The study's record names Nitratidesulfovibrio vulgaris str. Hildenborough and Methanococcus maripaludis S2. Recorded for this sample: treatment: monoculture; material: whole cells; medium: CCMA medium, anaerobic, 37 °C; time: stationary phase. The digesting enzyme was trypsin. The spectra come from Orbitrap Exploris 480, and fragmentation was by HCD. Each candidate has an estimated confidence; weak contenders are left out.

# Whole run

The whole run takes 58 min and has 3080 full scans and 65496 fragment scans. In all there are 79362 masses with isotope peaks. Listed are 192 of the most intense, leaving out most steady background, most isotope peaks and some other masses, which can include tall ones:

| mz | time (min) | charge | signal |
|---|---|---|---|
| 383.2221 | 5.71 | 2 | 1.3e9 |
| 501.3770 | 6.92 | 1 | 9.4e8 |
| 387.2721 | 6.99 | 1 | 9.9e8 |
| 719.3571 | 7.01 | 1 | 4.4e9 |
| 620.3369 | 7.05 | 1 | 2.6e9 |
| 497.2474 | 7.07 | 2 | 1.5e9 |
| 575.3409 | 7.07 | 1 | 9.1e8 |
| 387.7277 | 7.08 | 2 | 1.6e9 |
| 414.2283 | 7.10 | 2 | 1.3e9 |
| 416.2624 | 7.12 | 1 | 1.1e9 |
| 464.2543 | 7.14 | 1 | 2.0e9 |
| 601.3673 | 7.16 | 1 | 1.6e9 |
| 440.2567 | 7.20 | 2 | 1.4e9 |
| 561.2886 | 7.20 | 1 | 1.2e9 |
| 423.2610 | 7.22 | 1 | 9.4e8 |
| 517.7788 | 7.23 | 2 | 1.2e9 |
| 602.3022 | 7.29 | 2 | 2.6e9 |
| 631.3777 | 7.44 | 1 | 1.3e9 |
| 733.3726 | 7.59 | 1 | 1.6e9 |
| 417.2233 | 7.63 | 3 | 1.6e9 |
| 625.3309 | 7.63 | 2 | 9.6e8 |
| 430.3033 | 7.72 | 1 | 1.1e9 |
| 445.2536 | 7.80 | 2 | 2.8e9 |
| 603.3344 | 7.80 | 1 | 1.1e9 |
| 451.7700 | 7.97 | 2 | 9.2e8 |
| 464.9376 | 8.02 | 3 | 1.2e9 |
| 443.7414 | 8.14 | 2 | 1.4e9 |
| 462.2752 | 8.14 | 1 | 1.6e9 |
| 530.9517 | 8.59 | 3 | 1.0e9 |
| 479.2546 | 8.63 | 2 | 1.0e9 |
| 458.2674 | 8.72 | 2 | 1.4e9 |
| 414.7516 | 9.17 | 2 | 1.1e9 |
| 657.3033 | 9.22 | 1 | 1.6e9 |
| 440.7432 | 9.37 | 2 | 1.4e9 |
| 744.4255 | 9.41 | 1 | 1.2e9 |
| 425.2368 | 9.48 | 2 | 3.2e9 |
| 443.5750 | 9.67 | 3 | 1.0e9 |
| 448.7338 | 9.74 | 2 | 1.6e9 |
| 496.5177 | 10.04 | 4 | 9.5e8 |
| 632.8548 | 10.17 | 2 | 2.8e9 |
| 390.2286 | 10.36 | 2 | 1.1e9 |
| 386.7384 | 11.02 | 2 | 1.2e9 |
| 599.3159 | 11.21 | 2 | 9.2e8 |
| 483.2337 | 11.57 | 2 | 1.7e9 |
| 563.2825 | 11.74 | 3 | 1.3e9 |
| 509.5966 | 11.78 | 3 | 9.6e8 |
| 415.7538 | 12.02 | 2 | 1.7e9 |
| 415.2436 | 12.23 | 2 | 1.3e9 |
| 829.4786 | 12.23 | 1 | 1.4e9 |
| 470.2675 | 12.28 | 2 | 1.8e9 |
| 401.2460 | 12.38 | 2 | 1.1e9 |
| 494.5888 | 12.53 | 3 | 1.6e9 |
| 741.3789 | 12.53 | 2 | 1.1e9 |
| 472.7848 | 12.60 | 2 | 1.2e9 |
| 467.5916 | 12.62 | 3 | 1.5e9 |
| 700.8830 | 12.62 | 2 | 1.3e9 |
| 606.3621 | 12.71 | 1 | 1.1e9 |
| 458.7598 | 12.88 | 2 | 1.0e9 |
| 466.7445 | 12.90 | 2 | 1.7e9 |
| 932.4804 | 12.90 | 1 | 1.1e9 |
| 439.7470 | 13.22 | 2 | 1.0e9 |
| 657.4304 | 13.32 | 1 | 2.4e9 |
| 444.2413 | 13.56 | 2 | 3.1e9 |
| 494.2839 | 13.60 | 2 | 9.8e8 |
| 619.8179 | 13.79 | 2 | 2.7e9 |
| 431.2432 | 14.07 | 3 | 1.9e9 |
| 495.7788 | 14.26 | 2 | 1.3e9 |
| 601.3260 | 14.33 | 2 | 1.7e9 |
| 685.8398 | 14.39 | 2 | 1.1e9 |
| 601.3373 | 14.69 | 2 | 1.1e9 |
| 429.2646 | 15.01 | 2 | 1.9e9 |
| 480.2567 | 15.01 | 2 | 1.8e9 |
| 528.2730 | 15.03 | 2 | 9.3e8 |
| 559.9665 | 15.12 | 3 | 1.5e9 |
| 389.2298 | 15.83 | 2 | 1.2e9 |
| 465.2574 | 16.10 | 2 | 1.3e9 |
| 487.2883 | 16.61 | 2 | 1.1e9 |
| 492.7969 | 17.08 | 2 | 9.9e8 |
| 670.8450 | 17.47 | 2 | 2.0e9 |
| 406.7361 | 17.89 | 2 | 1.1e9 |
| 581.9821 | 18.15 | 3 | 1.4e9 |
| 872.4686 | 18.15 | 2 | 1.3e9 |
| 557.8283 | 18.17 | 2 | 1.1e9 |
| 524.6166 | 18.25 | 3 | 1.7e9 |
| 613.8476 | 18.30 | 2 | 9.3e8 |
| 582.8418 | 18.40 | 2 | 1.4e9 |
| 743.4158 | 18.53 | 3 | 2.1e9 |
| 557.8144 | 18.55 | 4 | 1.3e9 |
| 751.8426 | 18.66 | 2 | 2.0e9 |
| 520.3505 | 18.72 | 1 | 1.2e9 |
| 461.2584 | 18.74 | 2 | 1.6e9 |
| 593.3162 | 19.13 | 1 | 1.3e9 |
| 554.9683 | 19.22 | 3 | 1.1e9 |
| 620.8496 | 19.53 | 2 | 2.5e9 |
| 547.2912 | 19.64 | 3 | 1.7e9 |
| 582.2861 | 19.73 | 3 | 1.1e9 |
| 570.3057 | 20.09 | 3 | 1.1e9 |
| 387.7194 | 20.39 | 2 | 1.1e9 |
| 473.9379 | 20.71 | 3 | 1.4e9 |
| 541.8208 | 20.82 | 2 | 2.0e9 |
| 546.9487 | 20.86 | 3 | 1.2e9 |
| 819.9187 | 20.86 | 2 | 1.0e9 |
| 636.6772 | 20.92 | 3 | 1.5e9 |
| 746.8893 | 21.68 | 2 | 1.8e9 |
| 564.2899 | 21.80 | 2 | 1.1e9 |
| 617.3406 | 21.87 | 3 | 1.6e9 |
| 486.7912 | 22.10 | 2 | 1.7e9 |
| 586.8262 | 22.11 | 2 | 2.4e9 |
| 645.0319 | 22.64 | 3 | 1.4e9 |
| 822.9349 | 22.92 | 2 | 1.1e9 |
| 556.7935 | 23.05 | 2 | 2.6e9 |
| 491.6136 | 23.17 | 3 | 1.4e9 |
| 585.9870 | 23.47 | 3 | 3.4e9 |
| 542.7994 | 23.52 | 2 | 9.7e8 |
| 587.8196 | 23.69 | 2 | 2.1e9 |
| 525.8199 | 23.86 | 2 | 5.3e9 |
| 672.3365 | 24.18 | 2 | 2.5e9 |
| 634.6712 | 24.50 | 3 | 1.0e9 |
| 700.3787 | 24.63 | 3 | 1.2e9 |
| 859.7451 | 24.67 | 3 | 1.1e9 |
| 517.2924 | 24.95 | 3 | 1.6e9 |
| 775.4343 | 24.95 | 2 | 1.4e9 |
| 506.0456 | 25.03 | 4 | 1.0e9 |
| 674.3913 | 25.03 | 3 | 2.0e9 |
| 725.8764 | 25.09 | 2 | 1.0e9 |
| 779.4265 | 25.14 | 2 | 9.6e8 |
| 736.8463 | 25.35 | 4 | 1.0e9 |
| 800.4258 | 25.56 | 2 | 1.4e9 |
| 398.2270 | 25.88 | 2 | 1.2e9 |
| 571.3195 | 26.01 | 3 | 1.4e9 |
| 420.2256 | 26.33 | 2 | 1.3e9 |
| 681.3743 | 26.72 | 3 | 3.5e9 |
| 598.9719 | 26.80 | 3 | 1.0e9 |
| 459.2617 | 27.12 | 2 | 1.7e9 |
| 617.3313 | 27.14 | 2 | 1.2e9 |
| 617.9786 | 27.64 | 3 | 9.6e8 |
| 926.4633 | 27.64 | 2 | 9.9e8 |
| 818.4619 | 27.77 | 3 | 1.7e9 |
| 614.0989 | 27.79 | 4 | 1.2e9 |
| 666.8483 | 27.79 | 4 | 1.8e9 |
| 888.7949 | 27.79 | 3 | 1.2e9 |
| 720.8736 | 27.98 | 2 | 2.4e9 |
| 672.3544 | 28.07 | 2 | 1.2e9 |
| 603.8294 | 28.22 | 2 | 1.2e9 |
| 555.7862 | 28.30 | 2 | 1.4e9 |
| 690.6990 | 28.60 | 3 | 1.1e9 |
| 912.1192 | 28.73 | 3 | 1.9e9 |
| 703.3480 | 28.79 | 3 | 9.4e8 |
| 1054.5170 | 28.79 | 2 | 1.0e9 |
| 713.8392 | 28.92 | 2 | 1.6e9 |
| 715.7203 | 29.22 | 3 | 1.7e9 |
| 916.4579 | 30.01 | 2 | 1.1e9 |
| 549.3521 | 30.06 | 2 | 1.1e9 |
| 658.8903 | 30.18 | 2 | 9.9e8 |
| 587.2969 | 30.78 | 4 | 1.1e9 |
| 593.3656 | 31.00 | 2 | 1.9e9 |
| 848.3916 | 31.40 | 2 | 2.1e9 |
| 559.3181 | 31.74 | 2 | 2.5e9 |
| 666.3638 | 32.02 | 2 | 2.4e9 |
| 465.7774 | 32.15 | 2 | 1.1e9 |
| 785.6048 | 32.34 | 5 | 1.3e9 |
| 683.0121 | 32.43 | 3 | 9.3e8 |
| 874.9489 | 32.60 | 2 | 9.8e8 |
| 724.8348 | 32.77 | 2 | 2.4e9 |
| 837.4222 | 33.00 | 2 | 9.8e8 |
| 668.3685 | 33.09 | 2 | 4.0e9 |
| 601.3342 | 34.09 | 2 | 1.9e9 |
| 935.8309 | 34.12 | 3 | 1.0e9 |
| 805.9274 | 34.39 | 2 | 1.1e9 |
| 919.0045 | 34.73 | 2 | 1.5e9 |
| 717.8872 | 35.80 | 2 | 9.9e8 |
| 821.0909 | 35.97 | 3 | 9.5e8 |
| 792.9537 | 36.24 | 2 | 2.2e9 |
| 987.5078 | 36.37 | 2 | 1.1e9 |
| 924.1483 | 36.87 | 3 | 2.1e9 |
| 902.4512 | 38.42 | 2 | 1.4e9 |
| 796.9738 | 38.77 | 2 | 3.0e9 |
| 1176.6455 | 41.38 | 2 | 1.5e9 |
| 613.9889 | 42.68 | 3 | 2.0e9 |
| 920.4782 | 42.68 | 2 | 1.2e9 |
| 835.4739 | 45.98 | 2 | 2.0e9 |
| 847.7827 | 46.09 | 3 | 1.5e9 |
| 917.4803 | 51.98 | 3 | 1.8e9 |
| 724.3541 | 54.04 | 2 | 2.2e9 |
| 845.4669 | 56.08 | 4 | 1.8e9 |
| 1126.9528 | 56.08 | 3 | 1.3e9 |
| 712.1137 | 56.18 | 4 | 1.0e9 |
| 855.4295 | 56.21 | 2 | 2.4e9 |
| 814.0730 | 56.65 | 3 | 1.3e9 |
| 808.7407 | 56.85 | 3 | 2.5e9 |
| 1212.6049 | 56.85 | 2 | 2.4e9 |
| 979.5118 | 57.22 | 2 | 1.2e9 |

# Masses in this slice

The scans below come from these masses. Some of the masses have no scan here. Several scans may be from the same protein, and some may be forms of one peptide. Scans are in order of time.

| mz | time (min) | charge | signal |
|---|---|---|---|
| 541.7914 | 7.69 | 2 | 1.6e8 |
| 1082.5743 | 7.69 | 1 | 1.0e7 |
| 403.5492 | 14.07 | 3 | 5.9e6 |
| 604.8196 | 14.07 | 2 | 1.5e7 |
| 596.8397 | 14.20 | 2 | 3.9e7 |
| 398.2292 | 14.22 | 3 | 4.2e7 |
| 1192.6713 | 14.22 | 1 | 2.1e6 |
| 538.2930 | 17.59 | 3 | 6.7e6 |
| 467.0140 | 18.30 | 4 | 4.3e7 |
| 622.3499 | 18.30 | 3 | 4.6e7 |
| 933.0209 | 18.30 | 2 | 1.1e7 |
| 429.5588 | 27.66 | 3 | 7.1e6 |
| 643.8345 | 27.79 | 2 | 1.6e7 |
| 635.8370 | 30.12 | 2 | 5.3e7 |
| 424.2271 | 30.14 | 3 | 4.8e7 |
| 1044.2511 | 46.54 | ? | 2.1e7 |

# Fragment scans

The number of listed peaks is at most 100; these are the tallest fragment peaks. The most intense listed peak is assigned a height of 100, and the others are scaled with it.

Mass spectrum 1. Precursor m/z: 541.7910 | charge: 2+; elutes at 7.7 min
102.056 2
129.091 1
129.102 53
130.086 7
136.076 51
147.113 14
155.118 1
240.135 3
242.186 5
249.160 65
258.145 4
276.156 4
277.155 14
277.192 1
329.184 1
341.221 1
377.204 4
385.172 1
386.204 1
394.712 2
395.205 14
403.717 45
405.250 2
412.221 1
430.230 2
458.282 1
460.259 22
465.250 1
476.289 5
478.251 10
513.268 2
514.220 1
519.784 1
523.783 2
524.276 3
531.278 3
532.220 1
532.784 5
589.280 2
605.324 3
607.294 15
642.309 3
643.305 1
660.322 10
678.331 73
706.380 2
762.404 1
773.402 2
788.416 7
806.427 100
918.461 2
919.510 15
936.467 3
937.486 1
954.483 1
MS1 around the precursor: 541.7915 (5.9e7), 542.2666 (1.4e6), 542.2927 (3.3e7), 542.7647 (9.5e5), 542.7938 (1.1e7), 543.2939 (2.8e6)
Peptide call: YLKAETTEK 99%
Protein: Methyl-coenzyme M reductase I, protein D (mcrD, Q6LWZ8)
Peaks accounted for: 102.056 [imm. E] | 129.102 [y1-H2O] | 130.086 [y1-NH3] | 136.076 [imm. Y] | 147.113 [y1] | 242.186 [int. LK] | 249.160 [a2] | 258.145 [y2-H2O] | 276.156 [y2] | 277.155 [b2] | 329.184 [int. KAE] | 377.204 [y3] | 394.712 [y7-H2O²⁺] | 403.717 [y7²⁺] | 405.250 [b3] | 430.230 [int. KAET] | 460.259 [y8²⁺] | 476.289 [b4] | 478.251 [y4] | 532.784 [precursor-H2O²⁺] | 589.280 [y5-H2O] | 605.324 [b5] | 607.294 [y5] | 660.322 [y6-H2O] | 678.331 [y6] | 706.380 [b6] | 788.416 [y7-H2O] | 806.427 [y7] | 918.461 [b8-H2O] | 919.510 [y8] | 936.467 [b8]

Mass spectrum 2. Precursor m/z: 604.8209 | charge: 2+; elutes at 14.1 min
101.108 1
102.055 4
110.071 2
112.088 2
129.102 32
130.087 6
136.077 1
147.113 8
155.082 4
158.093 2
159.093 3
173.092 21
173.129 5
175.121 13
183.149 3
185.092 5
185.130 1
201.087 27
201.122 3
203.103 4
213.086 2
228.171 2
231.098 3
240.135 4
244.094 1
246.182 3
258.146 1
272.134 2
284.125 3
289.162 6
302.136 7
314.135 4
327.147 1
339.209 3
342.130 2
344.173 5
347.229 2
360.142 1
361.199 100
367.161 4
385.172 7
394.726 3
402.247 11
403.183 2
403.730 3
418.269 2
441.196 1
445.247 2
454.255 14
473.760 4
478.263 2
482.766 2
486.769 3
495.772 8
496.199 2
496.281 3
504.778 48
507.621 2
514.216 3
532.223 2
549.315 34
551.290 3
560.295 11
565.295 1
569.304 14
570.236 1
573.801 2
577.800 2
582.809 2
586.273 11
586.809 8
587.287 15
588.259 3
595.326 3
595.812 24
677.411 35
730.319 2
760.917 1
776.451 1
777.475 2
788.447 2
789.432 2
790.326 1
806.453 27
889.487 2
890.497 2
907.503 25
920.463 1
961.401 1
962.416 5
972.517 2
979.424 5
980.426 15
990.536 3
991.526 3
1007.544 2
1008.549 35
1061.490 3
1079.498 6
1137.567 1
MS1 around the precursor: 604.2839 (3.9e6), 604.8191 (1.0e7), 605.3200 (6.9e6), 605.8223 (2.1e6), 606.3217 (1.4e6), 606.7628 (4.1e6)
Peptide call: AETTEKFLNR 99%
Protein: Methyl-coenzyme M reductase I, protein D (mcrD, Q6LWZ8)
Peaks accounted for: 101.108 [imm. K] | 102.055 [imm. E] | 112.088 [imm. R-NH3] | 158.093 [y1-NH3] | 173.092 [a2] | 175.121 [y1] | 185.092 [int. TT-H2O] | 201.087 [b2] | 203.103 [int. TT] | 213.086 [int. ET-H2O] | 231.098 [int. ET] | 240.135 [int. EK-H2O] | 258.146 [int. EK] | 272.134 [y2-NH3] | 284.125 [b3-H2O] | 289.162 [y2] | 302.136 [b3] | 339.209 [y5²⁺] | 385.172 [b4-H2O] | 394.726 [y6-H2O²⁺] | 402.247 [y3] | 403.183 [b4] | 403.730 [y6²⁺] | 445.247 [y7-H2O²⁺] | 454.255 [y7²⁺] | 495.772 [y8-H2O²⁺] | 504.778 [y8²⁺] | 514.216 [b5-H2O] | 532.223 [b5] | 549.315 [y4] | 560.295 [y9-H2O²⁺] | 569.304 [y9²⁺] | 595.812 [precursor-H2O²⁺] | 677.411 [y5] | 788.447 [y6-H2O] | 789.432 [y6-NH3] | 806.453 [y6] | 889.487 [y7-H2O] | 907.503 [y7] | 990.536 [y8-H2O] | 991.526 [y8-NH3] | 1008.549 [y8]

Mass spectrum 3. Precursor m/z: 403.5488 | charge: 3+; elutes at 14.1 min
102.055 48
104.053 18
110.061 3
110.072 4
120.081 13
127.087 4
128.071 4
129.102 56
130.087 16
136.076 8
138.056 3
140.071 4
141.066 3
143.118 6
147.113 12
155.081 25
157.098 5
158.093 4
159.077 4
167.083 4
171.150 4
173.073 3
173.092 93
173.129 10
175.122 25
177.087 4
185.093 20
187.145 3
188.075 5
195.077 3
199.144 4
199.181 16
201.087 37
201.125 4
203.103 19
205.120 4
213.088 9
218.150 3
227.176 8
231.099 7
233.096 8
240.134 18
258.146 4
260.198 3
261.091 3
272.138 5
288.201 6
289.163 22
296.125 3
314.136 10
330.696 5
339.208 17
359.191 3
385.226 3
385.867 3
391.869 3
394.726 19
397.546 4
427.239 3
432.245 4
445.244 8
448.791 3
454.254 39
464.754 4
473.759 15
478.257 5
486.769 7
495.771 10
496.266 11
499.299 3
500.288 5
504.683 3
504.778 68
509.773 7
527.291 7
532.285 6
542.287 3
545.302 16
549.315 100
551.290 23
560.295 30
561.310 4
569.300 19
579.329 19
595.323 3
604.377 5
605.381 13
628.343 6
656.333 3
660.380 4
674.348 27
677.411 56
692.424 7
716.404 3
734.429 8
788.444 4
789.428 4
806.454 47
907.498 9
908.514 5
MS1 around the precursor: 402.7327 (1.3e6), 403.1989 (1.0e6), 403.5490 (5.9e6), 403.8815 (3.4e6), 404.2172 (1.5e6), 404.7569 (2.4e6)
The same neutral mass as scan 2, at another charge and at about the same time. Shared peaks include that scan's y4, y5, y5²⁺, y6, y7, y7²⁺, y8²⁺ and y9²⁺.
Peptide call: AETTEKFLNR 99%
Protein: Methyl-coenzyme M reductase I, protein D (mcrD, Q6LWZ8)
Peaks accounted for: 102.055 [imm. E] | 120.081 [imm. F] | 158.093 [y1-NH3] | 173.092 [a2] | 175.122 [y1] | 185.093 [int. TT-H2O] | 201.087 [b2] | 203.103 [int. TT] | 213.088 [int. ET-H2O] | 231.099 [int. ET] | 240.134 [int. EK-H2O] | 258.146 [int. EK] | 272.138 [y2-NH3] | 289.163 [y2] | 330.696 [y5-NH3²⁺] | 339.208 [y5²⁺] | 359.191 [int. TEK] | 394.726 [y6-H2O²⁺] | 397.546 [precursor-H2O³⁺] | 445.244 [y7-H2O²⁺] | 454.254 [y7²⁺] | 495.771 [y8-H2O²⁺] | 496.266 [y8-NH3²⁺] | 504.778 [y8²⁺] | 532.285 [y4-NH3] | 549.315 [y4] | 560.295 [y9-H2O²⁺] | 569.300 [y9²⁺] | 660.380 [y5-NH3] | 677.411 [y5] | 788.444 [y6-H2O] | 789.428 [y6-NH3] | 806.454 [y6] | 907.498 [y7]

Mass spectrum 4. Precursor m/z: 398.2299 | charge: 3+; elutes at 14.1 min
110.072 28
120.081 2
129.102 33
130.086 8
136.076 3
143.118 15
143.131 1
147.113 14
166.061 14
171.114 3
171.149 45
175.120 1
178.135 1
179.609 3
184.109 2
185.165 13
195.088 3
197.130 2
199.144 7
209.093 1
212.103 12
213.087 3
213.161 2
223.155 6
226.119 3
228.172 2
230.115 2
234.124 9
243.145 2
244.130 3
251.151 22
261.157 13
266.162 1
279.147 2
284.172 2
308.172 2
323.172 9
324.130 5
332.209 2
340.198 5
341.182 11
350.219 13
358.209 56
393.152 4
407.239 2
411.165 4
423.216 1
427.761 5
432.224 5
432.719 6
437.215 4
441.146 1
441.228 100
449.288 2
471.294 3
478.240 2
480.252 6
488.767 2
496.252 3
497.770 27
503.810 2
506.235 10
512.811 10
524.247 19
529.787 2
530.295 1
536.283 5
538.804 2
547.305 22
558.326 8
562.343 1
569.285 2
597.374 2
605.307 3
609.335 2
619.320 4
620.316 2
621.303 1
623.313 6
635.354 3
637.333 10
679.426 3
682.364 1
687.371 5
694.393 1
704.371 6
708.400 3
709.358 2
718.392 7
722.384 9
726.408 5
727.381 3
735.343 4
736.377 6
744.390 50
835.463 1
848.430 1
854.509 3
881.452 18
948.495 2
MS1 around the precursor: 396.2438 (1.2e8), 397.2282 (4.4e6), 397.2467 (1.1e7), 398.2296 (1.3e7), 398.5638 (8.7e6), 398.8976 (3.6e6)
Peptide call: VVIHGESLPNK 99%
Protein: Methyl-coenzyme M reductase I, protein D (mcrD, Q6LWZ8)
Peaks accounted for: 110.072 [imm. H] | 129.102 [y1-H2O] | 130.086 [y1-NH3] | 147.113 [y1] | 171.149 [a2] | 179.609 [y3²⁺] | 184.109 [int. PN-CO] | 185.165 [int. VI-CO] | 195.088 [int. HG] | 199.144 [b2] | 212.103 [int. PN] | 213.161 [int. VI] | 223.155 [int. IH-CO] | 243.145 [y2-H2O] | 244.130 [y2-NH3] | 251.151 [int. IH] | 261.157 [y2] | 308.172 [int. IHG] | 324.130 [int. HGE] | 340.198 [y3-H2O] | 341.182 [y3-NH3] | 350.219 [int. VIH] | 358.209 [y3] | 407.239 [int. VIHG] | 411.165 [int. HGES] | 432.224 [y8-H2O²⁺] | 432.719 [y8-NH3²⁺] | 437.215 [int. IHGE] | 441.228 [y8²⁺] | 449.288 [b4] | 471.294 [y4] | 488.767 [y9-H2O²⁺] | 497.770 [y9²⁺] | 547.305 [y10²⁺] | 558.326 [y5] | 635.354 [b6] | 687.371 [y6] | 694.393 [a7] | 704.371 [b7-H2O] | 722.384 [b7] | 744.390 [y7] | 835.463 [b8] | 881.452 [y8]

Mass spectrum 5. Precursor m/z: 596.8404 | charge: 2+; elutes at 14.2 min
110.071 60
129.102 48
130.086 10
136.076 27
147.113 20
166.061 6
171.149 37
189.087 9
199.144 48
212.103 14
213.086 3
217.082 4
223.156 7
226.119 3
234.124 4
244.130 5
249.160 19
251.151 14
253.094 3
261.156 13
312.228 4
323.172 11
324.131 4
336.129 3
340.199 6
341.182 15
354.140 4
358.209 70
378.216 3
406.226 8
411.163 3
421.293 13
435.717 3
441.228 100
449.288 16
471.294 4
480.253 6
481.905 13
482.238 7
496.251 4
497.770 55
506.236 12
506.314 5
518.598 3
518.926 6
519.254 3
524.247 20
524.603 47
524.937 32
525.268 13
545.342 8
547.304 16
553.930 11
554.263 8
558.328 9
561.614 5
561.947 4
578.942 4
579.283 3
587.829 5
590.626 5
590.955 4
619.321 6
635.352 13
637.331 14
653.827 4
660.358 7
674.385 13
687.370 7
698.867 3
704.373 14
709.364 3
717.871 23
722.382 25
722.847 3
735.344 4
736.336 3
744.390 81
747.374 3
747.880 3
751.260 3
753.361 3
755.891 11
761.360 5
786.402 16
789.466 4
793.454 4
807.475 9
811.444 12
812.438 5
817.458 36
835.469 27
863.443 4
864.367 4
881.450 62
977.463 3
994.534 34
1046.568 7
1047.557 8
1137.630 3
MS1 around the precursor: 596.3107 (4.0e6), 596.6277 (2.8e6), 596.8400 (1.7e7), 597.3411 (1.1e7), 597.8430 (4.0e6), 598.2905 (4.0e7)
Same neutral mass as scan 4, at another charge and at about the same time. Recurring here: that scan's y4, y5, y6, y7, y8, y8²⁺, y9²⁺ and y10²⁺.
Peptide call: VVIHGESLPNK 99%
Protein: Methyl-coenzyme M reductase I, protein D (mcrD, Q6LWZ8)
Peaks accounted for: 110.071 [imm. H] | 129.102 [y1-H2O] | 130.086 [y1-NH3] | 147.113 [y1] | 171.149 [a2] | 189.087 [int. ES-CO] | 199.144 [b2] | 212.103 [int. PN] | 217.082 [int. ES] | 223.156 [int. IH-CO] | 244.130 [y2-NH3] | 251.151 [int. IH] | 261.156 [y2] | 312.228 [b3] | 324.131 [int. HGE] | 340.199 [y3-H2O] | 341.182 [y3-NH3] | 358.209 [y3] | 411.163 [int. HGES] | 421.293 [a4] | 441.228 [y8²⁺] | 449.288 [b4] | 471.294 [y4] | 497.770 [y9²⁺] | 506.314 [b5] | 547.304 [y10²⁺] | 558.328 [y5] | 587.829 [precursor-H2O²⁺] | 635.352 [b6] | 687.370 [y6] | 704.373 [b7-H2O] | 722.382 [b7] | 744.390 [y7] | 807.475 [a8] | 817.458 [b8-H2O] | 835.469 [b8] | 863.443 [y8-H2O] | 881.450 [y8] | 994.534 [y9] | 1046.568 [b10]

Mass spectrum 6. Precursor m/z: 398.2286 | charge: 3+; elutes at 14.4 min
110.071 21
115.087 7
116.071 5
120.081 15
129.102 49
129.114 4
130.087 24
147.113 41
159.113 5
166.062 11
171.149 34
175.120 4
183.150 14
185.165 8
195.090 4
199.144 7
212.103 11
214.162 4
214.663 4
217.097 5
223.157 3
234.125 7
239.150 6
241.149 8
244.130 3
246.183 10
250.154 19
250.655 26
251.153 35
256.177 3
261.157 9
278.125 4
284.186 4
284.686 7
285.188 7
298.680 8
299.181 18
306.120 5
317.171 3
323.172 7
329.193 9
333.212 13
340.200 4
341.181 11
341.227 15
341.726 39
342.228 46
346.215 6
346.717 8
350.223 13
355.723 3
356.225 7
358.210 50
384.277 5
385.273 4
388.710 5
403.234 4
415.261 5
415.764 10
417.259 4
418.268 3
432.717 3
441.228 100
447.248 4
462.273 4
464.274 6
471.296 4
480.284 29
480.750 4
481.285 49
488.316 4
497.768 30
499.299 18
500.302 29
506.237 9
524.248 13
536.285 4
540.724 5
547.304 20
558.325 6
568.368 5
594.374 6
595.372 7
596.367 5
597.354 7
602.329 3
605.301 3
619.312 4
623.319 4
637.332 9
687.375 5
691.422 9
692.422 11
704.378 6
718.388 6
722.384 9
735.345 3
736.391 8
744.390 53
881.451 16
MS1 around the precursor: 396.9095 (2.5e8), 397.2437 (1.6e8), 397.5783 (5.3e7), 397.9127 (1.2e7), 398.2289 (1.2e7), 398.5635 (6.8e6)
The same neutral mass as scan 5, in a different charge state and at about the same time. Shared peaks include that scan's y4, y5, y6, y7, y8, y8²⁺, y9²⁺ and y10²⁺.
Peptide call: VVIHGESLPNK 99%
Protein: Methyl-coenzyme M reductase I, protein D (mcrD, Q6LWZ8)
Peaks accounted for: 110.071 [imm. H] | 129.102 [y1-H2O] | 130.087 [y1-NH3] | 147.113 [y1] | 171.149 [a2] | 199.144 [b2] | 244.130 [y2-NH3] | 261.157 [y2] | 340.200 [y3-H2O] | 341.181 [y3-NH3] | 358.210 [y3] | 432.717 [y8-NH3²⁺] | 441.228 [y8²⁺] | 471.296 [y4] | 497.768 [y9²⁺] | 547.304 [y10²⁺] | 558.325 [y5] | 687.375 [y6] | 704.378 [b7-H2O] | 722.384 [b7] | 744.390 [y7] | 881.451 [y8]

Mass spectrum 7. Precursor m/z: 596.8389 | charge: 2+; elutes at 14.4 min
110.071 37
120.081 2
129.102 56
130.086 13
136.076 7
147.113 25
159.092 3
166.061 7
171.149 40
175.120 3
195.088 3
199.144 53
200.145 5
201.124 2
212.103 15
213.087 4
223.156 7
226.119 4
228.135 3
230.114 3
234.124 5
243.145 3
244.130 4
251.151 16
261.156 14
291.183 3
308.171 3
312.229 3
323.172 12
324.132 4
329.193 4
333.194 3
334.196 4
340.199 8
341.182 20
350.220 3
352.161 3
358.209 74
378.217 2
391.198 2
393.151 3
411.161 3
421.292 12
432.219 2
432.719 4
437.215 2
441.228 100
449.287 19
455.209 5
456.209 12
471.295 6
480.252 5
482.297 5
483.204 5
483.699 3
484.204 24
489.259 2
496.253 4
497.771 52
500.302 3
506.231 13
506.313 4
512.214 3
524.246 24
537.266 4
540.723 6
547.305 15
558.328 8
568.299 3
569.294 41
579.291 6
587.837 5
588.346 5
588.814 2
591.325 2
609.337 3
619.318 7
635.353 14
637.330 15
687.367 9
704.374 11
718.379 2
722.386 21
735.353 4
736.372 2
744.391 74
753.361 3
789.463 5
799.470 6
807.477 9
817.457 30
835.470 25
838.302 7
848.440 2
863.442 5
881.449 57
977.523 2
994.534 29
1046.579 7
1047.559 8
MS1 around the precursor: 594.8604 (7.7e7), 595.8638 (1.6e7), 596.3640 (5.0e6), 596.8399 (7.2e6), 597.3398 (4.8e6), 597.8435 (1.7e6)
The same neutral mass as scan 6, at another charge and at about the same time. Shared peaks include scan 6's y4, y5, y6, y7, y8, y8²⁺, y9²⁺ and y10²⁺.
Peptide call: VVIHGESLPNK 99%
Protein: Methyl-coenzyme M reductase I, protein D (mcrD, Q6LWZ8)
Peaks accounted for: 110.071 [imm. H] | 129.102 [y1-H2O] | 130.086 [y1-NH3] | 147.113 [y1] | 171.149 [a2] | 195.088 [int. HG] | 199.144 [b2] | 201.124 [int. SL] | 212.103 [int. PN] | 223.156 [int. IH-CO] | 243.145 [y2-H2O] | 244.130 [y2-NH3] | 251.151 [int. IH] | 261.156 [y2] | 308.171 [int. IHG] | 312.229 [b3] | 324.132 [int. HGE] | 340.199 [y3-H2O] | 341.182 [y3-NH3] | 350.220 [int. VIH] | 358.209 [y3] | 411.161 [int. HGES] | 421.292 [a4] | 432.219 [y8-H2O²⁺] | 432.719 [y8-NH3²⁺] | 437.215 [int. IHGE] | 441.228 [y8²⁺] | 449.287 [b4] | 471.295 [y4] | 489.259 [y9-NH3²⁺] | 497.771 [y9²⁺] | 506.313 [b5] | 547.305 [y10²⁺] | 558.328 [y5] | 587.837 [precursor-H2O²⁺] | 635.353 [b6] | 687.367 [y6] | 704.374 [b7-H2O] | 722.386 [b7] | 744.391 [y7] | 807.477 [a8] | 817.457 [b8-H2O] | 835.470 [b8] | 863.442 [y8-H2O] | 881.449 [y8] | 994.534 [y9]

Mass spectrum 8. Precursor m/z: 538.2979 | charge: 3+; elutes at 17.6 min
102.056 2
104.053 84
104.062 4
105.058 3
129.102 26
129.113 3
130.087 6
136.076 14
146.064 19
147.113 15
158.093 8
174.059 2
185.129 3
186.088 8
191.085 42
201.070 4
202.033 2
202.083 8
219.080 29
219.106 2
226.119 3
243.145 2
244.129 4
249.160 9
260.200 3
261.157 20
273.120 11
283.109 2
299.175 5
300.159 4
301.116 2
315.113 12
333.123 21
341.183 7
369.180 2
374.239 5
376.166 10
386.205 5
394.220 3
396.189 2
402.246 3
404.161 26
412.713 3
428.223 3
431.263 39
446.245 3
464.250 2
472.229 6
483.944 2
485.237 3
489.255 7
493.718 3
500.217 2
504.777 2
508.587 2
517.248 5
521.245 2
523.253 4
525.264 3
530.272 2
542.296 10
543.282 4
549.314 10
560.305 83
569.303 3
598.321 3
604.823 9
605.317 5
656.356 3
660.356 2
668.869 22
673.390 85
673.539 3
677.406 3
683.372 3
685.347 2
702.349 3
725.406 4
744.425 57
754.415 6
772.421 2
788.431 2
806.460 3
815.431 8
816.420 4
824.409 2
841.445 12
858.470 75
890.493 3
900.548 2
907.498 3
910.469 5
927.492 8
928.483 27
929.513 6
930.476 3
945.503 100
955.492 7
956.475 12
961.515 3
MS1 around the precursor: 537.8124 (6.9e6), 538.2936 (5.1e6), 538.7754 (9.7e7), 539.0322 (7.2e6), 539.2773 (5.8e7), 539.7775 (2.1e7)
Relative to scan 2, this peptide measures about 404.24 Da heavier. Shared peaks include scan 2's y3, y4, y5, y6, y7, y8²⁺ and y9²⁺.
Peptide call: YLKAETTEKFLNR 90%
Protein: Methyl-coenzyme M reductase I, protein D (mcrD, Q6LWZ8)
Peaks accounted for: 102.056 [imm. E] | 129.113 [imm. R] | 136.076 [imm. Y] | 158.093 [y1-NH3] | 249.160 [a2] | 402.246 [y3] | 446.245 [y11³⁺] | 504.777 [y8²⁺] | 549.314 [y4] | 569.303 [y9²⁺] | 604.823 [y10²⁺] | 660.356 [y11-NH3²⁺] | 668.869 [y11²⁺] | 677.406 [y5] | 725.406 [y12²⁺] | 788.431 [y6-H2O] | 806.460 [y6] | 907.498 [y7]
Further peaks fit a co-eluting peptide: MSNAIEGLNK (2+), giving 147.113 [y1] | 219.080 [b2] | 261.157 [y2] | 333.123 [b3] | 374.239 [y3] | 404.161 [b4] | 431.263 [y4] | 517.248 [b5] | 560.305 [y5] | 673.390 [y6] | 744.425 [y7] | 858.470 [y8] | 945.503 [y9]

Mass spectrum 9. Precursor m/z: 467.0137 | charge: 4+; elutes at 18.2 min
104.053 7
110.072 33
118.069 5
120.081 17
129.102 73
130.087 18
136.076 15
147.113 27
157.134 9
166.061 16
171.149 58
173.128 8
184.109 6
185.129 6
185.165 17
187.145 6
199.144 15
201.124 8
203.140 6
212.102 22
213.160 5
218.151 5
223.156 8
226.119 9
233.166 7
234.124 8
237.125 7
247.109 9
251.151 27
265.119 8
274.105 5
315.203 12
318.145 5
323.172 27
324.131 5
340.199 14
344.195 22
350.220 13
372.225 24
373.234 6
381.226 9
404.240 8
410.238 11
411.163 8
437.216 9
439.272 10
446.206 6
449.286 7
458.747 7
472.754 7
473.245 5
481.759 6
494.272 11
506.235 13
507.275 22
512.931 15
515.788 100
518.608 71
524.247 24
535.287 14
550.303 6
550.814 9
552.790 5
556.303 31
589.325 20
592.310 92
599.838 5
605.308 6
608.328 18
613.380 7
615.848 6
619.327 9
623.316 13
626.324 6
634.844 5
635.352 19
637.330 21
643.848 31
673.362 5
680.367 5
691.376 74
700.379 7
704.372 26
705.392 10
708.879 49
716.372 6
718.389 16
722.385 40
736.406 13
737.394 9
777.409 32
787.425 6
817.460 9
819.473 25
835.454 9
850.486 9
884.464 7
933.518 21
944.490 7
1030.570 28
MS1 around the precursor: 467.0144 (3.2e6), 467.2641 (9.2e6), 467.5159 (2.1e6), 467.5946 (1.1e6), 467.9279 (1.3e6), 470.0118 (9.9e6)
Relative to scan 4, the neutral mass is about 672.36 Da heavier. Recurring here: scan 4's b2, b4, b6, b7 and y1. Shifted by that mass, divided by the ion's charge: scan 4's y2 to 933.518 (y9 here), y3 to 1030.570 (y10 here), y3²⁺ to 515.788 (y10²⁺ here), y8²⁺ to 777.409 (y15²⁺ here).
Peptide call: VVIHGESLPNKVGYGPAK 99%
Protein: Methyl-coenzyme M reductase I, protein D (mcrD, Q6LWZ8)
Peaks accounted for: 110.072 [imm. H] | 129.102 [y1-H2O] | 130.087 [y1-NH3] | 136.076 [imm. Y] | 147.113 [y1] | 171.149 [a2] | 184.109 [int. PN-CO] | 185.165 [int. VI-CO] | 199.144 [b2] | 201.124 [y2-NH3] | 212.102 [int. PN] | 213.160 [int. VI] | 218.151 [y2] | 223.156 [int. IH-CO] | 226.119 [int. GPA] | 251.151 [int. IH] | 274.105 [int. GES] | 315.203 [y3] | 318.145 [int. YGP] | 324.131 [int. HGE] | 340.199 [int. PNK] | 344.195 [y10³⁺] | 350.220 [int. VIH] | 372.225 [y4] | 410.238 [y8²⁺] | 411.163 [int. HGES] | 437.216 [int. IHGE] | 449.286 [b4] | 458.747 [y9-NH3²⁺] | 507.275 [y10-NH3²⁺] | 515.788 [y10²⁺] | 518.608 [y15³⁺] | 535.287 [y5] | 556.303 [y16³⁺] | 589.325 [y17³⁺] | 592.310 [y6] | 615.848 [y12²⁺] | 635.352 [b6] | 680.367 [y13²⁺] | 691.376 [y7] | 704.372 [b7-H2O] | 708.879 [y14²⁺] | 722.385 [b7] | 777.409 [y15²⁺] | 817.460 [b8-H2O] | 819.473 [y8] | 933.518 [y9] | 1030.570 [y10]

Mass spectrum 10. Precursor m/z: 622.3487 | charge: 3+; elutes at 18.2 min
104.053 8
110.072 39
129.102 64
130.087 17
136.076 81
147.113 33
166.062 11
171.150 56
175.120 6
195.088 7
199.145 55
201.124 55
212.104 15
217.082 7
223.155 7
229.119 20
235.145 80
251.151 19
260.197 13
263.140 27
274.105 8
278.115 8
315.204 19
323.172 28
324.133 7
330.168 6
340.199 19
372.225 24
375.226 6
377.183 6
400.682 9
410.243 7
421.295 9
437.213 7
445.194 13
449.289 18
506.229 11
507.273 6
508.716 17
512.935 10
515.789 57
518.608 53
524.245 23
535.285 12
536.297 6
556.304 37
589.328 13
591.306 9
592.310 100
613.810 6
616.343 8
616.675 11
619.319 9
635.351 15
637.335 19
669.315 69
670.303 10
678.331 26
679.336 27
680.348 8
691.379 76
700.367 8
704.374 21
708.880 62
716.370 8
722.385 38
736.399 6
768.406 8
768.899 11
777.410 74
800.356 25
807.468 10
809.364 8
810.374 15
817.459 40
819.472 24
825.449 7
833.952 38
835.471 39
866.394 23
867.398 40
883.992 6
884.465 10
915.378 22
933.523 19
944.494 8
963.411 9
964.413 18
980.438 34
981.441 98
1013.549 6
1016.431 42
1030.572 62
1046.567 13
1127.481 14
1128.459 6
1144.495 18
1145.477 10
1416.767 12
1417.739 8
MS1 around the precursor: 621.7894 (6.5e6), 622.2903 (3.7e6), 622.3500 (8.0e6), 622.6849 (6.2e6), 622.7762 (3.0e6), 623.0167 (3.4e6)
The same neutral mass as scan 9, in a different charge state and at about the same time. Recurring here: that scan's y9, y10, y10²⁺, y14²⁺, y15²⁺, y15³⁺, y16³⁺ and y17³⁺.
Peptide call: VVIHGESLPNKVGYGPAK 99%
Protein: Methyl-coenzyme M reductase I, protein D (mcrD, Q6LWZ8)
Peaks accounted for: 110.072 [imm. H] | 129.102 [y1-H2O] | 130.087 [y1-NH3] | 136.076 [imm. Y] | 147.113 [y1] | 171.150 [a2] | 195.088 [int. HG] | 199.145 [b2] | 201.124 [y2-NH3] | 212.104 [int. PN] | 217.082 [int. ES] | 223.155 [int. IH-CO] | 251.151 [int. IH] | 274.105 [int. GES] | 278.115 [int. GYG] | 315.204 [y3] | 324.133 [int. HGE] | 340.199 [int. PNK] | 372.225 [y4] | 377.183 [int. VGYG] | 410.243 [y8²⁺] | 421.295 [a4] | 437.213 [int. IHGE] | 449.289 [b4] | 507.273 [y10-NH3²⁺] | 515.789 [y10²⁺] | 518.608 [y15³⁺] | 535.285 [y5] | 556.304 [y16³⁺] | 589.328 [y17³⁺] | 592.310 [y6] | 616.343 [precursor-H2O³⁺] | 616.675 [precursor-NH3³⁺] | 635.351 [b6] | 691.379 [y7] | 700.367 [y14-NH3²⁺] | 704.374 [b7-H2O] | 708.880 [y14²⁺] | 722.385 [b7] | 768.406 [y15-H2O²⁺] | 768.899 [y15-NH3²⁺] | 777.410 [y15²⁺] | 817.459 [b8-H2O] | 819.472 [y8] | 833.952 [y16²⁺] | 835.471 [b8] | 933.523 [y9] | 1013.549 [y10-NH3] | 1030.572 [y10] | 1046.567 [b10]
Further peaks fit a co-eluting peptide: DITDMPMHER (2+), giving 175.120 [y1] | 229.119 [b2] | 330.168 [b3] | 445.194 [b4] | 669.315 [y5] | 800.356 [y6] | 915.378 [y7] | 1016.431 [y8]

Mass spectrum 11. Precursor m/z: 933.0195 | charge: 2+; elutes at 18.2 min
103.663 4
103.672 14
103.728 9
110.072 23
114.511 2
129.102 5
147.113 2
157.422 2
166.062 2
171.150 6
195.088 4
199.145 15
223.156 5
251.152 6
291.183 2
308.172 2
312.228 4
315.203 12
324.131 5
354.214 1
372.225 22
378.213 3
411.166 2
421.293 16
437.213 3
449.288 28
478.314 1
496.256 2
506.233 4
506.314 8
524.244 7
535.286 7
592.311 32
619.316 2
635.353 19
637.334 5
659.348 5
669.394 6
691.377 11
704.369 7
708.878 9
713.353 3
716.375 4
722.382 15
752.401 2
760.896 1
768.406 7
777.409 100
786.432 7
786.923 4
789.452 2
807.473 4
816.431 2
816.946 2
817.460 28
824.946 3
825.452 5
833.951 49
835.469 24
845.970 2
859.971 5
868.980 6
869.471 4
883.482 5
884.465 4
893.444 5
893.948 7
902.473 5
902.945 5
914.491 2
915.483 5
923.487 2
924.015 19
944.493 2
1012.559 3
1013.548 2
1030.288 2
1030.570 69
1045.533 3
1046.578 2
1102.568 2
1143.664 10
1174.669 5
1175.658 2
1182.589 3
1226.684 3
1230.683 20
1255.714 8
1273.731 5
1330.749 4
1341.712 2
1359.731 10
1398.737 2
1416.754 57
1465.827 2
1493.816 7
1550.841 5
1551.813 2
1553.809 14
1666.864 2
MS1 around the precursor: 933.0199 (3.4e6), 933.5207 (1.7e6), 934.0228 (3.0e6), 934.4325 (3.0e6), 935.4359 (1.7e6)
Same neutral mass as scan 10, at another charge and at about the same time. Shared peaks include scan 10's y4, y5, y6, y7, y10, y14²⁺, y15²⁺ and y16²⁺.
Peptide call: VVIHGESLPNKVGYGPAK 99%
Protein: Methyl-coenzyme M reductase I, protein D (mcrD, Q6LWZ8)
Peaks accounted for: 110.072 [imm. H] | 129.102 [y1-H2O] | 147.113 [y1] | 171.150 [a2] | 195.088 [int. HG] | 199.145 [b2] | 223.156 [int. IH-CO] | 251.152 [int. IH] | 308.172 [int. IHG] | 312.228 [b3] | 315.203 [y3] | 324.131 [int. HGE] | 354.214 [y4-H2O] | 372.225 [y4] | 411.166 [int. HGES] | 421.293 [a4] | 437.213 [int. IHGE] | 449.288 [b4] | 478.314 [a5] | 506.314 [b5] | 535.286 [y5] | 592.311 [y6] | 635.353 [b6] | 691.377 [y7] | 704.369 [b7-H2O] | 708.878 [y14²⁺] | 722.382 [b7] | 768.406 [y15-H2O²⁺] | 777.409 [y15²⁺] | 807.473 [a8] | 817.460 [b8-H2O] | 824.946 [y16-H2O²⁺] | 825.452 [y16-H2O²⁺ iso1] | 833.951 [y16²⁺] | 835.469 [b8] | 859.971 [b17²⁺] | 883.482 [y17²⁺] | 924.015 [precursor-H2O²⁺] | 1013.548 [y10-NH3] | 1030.570 [y10] | 1046.578 [b10] | 1143.664 [y11] | 1174.669 [b11] | 1230.683 [y12] | 1255.714 [b12-H2O] | 1273.731 [b12] | 1330.749 [b13] | 1341.712 [y13-H2O] | 1359.731 [y13] | 1398.737 [y14-H2O] | 1416.754 [y14] | 1465.827 [a14] | 1493.816 [b14] | 1550.841 [b15] | 1553.809 [y15]

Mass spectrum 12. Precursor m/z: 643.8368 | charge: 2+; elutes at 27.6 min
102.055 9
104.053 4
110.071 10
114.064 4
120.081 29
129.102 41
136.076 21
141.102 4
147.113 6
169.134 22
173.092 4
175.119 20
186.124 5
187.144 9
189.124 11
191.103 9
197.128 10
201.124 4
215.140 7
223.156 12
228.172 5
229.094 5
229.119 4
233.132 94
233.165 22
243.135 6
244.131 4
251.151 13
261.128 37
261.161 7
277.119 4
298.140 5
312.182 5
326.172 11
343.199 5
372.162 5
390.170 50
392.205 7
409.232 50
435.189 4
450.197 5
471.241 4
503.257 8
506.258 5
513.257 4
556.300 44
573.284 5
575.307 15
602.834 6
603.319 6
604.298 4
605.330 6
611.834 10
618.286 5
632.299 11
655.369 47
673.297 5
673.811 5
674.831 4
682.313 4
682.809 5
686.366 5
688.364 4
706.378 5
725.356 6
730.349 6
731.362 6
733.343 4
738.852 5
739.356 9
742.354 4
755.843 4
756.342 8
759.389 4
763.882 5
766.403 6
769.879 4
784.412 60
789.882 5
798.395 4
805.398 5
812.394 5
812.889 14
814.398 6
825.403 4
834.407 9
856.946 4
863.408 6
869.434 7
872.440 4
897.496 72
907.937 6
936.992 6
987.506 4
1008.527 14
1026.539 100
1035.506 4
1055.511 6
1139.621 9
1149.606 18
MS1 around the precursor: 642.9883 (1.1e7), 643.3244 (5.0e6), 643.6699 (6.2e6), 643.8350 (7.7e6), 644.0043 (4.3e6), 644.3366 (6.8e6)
Peptide call: M[+15.9949]IELEVFPHR 99%
Protein: Methyl-coenzyme M reductase I, protein D (mcrD, Q6LWZ8)
Peaks accounted for: 102.055 [imm. E] | 104.053 [imm. M] | 110.071 [imm. H] | 120.081 [imm. F] | 175.119 [y1] | 197.128 [b2-CH4SO] | 201.124 [int. EV-CO] | 215.140 [int. IE-CO] | 229.119 [int. EV] | 233.132 [a2] | 243.135 [int. IE] | 261.128 [b2] | 312.182 [y2] | 326.172 [b3-CH4SO] | 372.162 [b3-H2O] | 390.170 [b3] | 392.205 [y3-NH3] | 409.232 [y3] | 503.257 [b4] | 556.300 [y4] | 604.298 [a5] | 611.834 [precursor-CH4SO²⁺] | 632.299 [b5] | 655.369 [y5] | 731.362 [b6] | 766.403 [y6-H2O] | 784.412 [y6] | 897.496 [y7] | 1008.527 [y8-H2O] | 1026.539 [y8] | 1139.621 [y9]

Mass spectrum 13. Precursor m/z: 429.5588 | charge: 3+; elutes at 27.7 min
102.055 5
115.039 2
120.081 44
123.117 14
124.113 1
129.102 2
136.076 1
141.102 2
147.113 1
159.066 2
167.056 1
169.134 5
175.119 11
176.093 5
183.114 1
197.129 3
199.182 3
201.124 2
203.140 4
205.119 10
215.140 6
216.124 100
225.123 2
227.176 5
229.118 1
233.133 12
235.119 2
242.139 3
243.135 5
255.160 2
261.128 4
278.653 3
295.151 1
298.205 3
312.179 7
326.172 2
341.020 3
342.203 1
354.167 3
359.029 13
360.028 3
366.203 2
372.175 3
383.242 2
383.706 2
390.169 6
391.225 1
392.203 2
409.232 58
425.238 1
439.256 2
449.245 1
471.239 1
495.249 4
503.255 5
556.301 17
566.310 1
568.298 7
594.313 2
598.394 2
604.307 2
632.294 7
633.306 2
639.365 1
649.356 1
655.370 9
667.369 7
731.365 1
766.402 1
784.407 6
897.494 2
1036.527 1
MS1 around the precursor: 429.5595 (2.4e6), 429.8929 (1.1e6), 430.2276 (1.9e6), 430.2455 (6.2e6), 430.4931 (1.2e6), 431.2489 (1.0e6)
Same neutral mass as scan 12, in a different charge state and at about the same time. Shared peaks include scan 12's b6, y1, y2, y3, y4, y5, y6 and y7.
Peptide call: M[+15.9949]IELEVFPHR 99%
Protein: Methyl-coenzyme M reductase I, protein D (mcrD, Q6LWZ8)
Peaks accounted for: 102.055 [imm. E] | 120.081 [imm. F] | 175.119 [y1] | 197.129 [b2-CH4SO] | 201.124 [int. EV-CO] | 205.119 [y3²⁺] | 215.140 [int. IE-CO] | 225.123 [int. IE-H2O] | 229.118 [int. EV] | 233.133 [a2] | 235.119 [int. PH] | 243.135 [int. IE] | 261.128 [b2] | 278.653 [y4²⁺] | 295.151 [y2-NH3] | 312.179 [y2] | 326.172 [b3-CH4SO] | 342.203 [int. LEV] | 354.167 [int. ELE-H2O] | 372.175 [int. ELE] | 383.706 [y6-H2O²⁺] | 390.169 [b3] | 392.203 [y3-NH3] | 409.232 [y3] | 439.256 [b4-CH4SO] | 503.255 [b4] | 556.301 [y4] | 568.298 [b5-CH4SO] | 604.307 [a5] | 632.294 [b5] | 655.370 [y5] | 667.369 [b6-CH4SO] | 731.365 [b6] | 766.402 [y6-H2O] | 784.407 [y6] | 897.494 [y7]

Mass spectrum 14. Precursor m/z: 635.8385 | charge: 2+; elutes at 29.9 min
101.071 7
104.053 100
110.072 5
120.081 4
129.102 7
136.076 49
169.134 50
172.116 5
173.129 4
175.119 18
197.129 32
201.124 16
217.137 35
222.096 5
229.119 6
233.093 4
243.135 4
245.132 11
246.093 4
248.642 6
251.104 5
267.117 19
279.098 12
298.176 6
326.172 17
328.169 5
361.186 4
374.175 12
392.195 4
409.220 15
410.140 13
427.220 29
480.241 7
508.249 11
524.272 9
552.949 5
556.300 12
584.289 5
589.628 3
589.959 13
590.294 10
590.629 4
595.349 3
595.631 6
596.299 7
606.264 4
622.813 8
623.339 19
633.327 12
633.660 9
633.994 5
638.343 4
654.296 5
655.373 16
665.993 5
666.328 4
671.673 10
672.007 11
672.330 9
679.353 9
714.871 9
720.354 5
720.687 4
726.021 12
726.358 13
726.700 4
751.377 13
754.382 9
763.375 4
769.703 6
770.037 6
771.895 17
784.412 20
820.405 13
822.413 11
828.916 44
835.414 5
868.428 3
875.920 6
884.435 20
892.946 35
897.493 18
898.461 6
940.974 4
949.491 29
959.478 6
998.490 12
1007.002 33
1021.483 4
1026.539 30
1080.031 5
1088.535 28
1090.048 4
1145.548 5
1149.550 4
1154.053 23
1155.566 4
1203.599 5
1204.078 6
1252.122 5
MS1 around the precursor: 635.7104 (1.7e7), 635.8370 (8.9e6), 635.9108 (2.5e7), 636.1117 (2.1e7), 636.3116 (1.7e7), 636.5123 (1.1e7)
Relative to scan 13, this peptide measures about 15.99 Da lighter. The peaks in common include that scan's y1, y4, y5, y6 and y7. Shifted by that mass: scan 13's b2 to 245.132, b3 to 374.175.
Peptide call: MIELEVFPHR 99%
Protein: Methyl-coenzyme M reductase I, protein D (mcrD, Q6LWZ8)
Peaks accounted for: 104.053 [imm. M] | 110.072 [imm. H] | 120.081 [imm. F] | 175.119 [y1] | 217.137 [a2] | 245.132 [b2] | 374.175 [b3] | 556.300 [y4] | 638.343 [y5-NH3] | 655.373 [y5] | 784.412 [y6] | 897.493 [y7] | 1026.539 [y8]
Further peaks fit a co-eluting peptide: GGMPVETPVMYDLQNNAIREHADKFGER (5+), giving 246.093 [b3] | 361.186 [y3] | 508.249 [y4] | 751.377 [y6] | 822.413 [y7] | 868.428 [b9] | 959.478 [y8]

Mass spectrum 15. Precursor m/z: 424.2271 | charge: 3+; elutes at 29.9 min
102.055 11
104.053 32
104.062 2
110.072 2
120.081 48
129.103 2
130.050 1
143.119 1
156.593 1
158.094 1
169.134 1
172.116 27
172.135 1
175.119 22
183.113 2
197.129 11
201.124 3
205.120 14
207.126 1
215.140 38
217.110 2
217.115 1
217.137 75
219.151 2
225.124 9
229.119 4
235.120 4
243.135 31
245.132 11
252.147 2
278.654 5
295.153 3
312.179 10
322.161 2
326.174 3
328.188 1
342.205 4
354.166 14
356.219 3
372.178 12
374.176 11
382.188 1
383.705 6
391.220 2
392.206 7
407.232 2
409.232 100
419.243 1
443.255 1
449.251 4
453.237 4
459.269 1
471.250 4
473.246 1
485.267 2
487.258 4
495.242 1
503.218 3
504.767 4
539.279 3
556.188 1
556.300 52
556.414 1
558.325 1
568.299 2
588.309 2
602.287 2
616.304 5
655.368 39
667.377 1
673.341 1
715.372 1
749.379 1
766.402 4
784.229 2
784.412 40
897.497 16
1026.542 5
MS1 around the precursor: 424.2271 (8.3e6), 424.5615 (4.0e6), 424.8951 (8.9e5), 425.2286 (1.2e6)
Same neutral mass as scan 14, in a different charge state and at about the same time. The peaks in common include that scan's b2, b3, y1, y4, y5, y6, y7 and y8.
Peptide call: MIELEVFPHR 99%
Protein: Methyl-coenzyme M reductase I, protein D (mcrD, Q6LWZ8)
Peaks accounted for: 102.055 [imm. E] | 104.053 [imm. M] | 110.072 [imm. H] | 120.081 [imm. F] | 156.593 [y2²⁺] | 158.094 [y1-NH3] | 175.119 [y1] | 201.124 [int. EV-CO] | 205.120 [y3²⁺] | 207.126 [int. PH-CO] | 215.140 [int. IE-CO] | 217.137 [a2] | 225.124 [int. IE-H2O] | 229.119 [int. EV] | 235.120 [int. PH] | 243.135 [int. IE] | 245.132 [b2] | 278.654 [y4²⁺] | 295.153 [y2-NH3] | 312.179 [y2] | 328.188 [y5²⁺] | 342.205 [int. LEV] | 354.166 [int. ELE-H2O] | 356.219 [int. IEL] | 372.178 [int. ELE] | 374.176 [b3] | 382.188 [int. FPH] | 383.705 [y6-H2O²⁺] | 391.220 [y3-H2O] | 392.206 [y3-NH3] | 409.232 [y3] | 449.251 [y7²⁺] | 471.250 [int. ELEV] | 487.258 [b4] | 504.767 [y8-H2O²⁺] | 539.279 [y4-NH3] | 556.300 [y4] | 588.309 [a5] | 616.304 [b5] | 655.368 [y5] | 715.372 [b6] | 766.402 [y6-H2O] | 784.412 [y6] | 897.497 [y7] | 1026.542 [y8]

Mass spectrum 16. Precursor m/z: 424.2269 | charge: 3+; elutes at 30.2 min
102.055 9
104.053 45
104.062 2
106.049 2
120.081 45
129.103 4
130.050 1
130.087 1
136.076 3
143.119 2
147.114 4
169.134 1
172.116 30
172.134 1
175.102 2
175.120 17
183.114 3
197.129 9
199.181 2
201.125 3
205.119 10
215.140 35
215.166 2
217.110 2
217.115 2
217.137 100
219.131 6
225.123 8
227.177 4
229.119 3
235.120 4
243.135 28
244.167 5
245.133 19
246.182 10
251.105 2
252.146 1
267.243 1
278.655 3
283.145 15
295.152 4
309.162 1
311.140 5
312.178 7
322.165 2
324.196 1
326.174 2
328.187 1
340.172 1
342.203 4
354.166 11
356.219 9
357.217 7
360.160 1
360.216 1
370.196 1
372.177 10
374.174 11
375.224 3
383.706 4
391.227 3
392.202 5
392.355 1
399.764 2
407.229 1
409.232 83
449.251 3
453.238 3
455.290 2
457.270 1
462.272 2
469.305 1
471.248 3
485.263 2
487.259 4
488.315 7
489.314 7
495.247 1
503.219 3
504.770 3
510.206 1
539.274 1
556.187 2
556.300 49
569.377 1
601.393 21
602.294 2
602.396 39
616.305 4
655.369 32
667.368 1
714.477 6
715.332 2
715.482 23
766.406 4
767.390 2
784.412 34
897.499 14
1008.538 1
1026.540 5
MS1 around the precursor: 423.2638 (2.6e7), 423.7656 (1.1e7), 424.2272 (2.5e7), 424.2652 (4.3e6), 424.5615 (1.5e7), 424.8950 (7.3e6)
The same precursor as scan 15 and at about the same time. Recurring here: scan 15's y4, y4²⁺, y5, y5²⁺, y6, y7, y7²⁺ and y8.
Peptide call: MIELEVFPHR 99%
Protein: Methyl-coenzyme M reductase I, protein D (mcrD, Q6LWZ8)
Peaks accounted for: 102.055 [imm. E] | 104.053 [imm. M] | 120.081 [imm. F] | 175.120 [y1] | 201.125 [int. EV-CO] | 205.119 [y3²⁺] | 215.140 [int. IE-CO] | 217.137 [a2] | 225.123 [int. IE-H2O] | 229.119 [int. EV] | 235.120 [int. PH] | 243.135 [int. IE] | 245.133 [b2] | 278.655 [y4²⁺] | 295.152 [y2-NH3] | 312.178 [y2] | 328.187 [y5²⁺] | 342.203 [int. LEV] | 354.166 [int. ELE-H2O] | 356.219 [int. IEL] | 372.177 [int. ELE] | 374.174 [b3] | 383.706 [y6-H2O²⁺] | 392.202 [y3-NH3] | 409.232 [y3] | 449.251 [y7²⁺] | 471.248 [int. ELEV] | 485.263 [int. IELE] | 487.259 [b4] | 504.770 [y8-H2O²⁺] | 539.274 [y4-NH3] | 556.300 [y4] | 616.305 [b5] | 655.369 [y5] | 766.406 [y6-H2O] | 767.390 [y6-NH3] | 784.412 [y6] | 897.499 [y7] | 1008.538 [y8-H2O] | 1026.540 [y8]

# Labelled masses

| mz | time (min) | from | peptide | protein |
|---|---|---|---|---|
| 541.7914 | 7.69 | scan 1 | YLKAETTEK | mcrD |
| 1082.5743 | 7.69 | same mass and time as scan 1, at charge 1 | YLKAETTEK | mcrD |
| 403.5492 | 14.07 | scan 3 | AETTEKFLNR | mcrD |
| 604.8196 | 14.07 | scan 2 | AETTEKFLNR | mcrD |
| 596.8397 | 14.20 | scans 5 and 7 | VVIHGESLPNK | mcrD |
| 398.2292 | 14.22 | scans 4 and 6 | VVIHGESLPNK | mcrD |
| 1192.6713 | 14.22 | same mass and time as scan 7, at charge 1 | VVIHGESLPNK | mcrD |
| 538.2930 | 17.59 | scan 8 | YLKAETTEKFLNR | mcrD |
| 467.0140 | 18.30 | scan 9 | VVIHGESLPNKVGYGPAK | mcrD |
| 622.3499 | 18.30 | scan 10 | VVIHGESLPNKVGYGPAK | mcrD |
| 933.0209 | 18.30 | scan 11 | VVIHGESLPNKVGYGPAK | mcrD |
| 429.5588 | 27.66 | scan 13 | M[+15.9949]IELEVFPHR | mcrD |
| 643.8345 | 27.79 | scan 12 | M[+15.9949]IELEVFPHR | mcrD |
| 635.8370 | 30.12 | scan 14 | MIELEVFPHR | mcrD |
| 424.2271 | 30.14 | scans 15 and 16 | MIELEVFPHR | mcrD |
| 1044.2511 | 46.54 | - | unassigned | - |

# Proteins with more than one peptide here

- Scans 1, 2, 3, 4, 5, 6, 7, 8, 9, 10, 11, 12, 13, 14, 15 and 16: 6 peptides of Methyl-coenzyme M reductase I, protein D (mcrD, Q6LWZ8). These scans cover residues 1-23 and 33-50 of its 159 residues.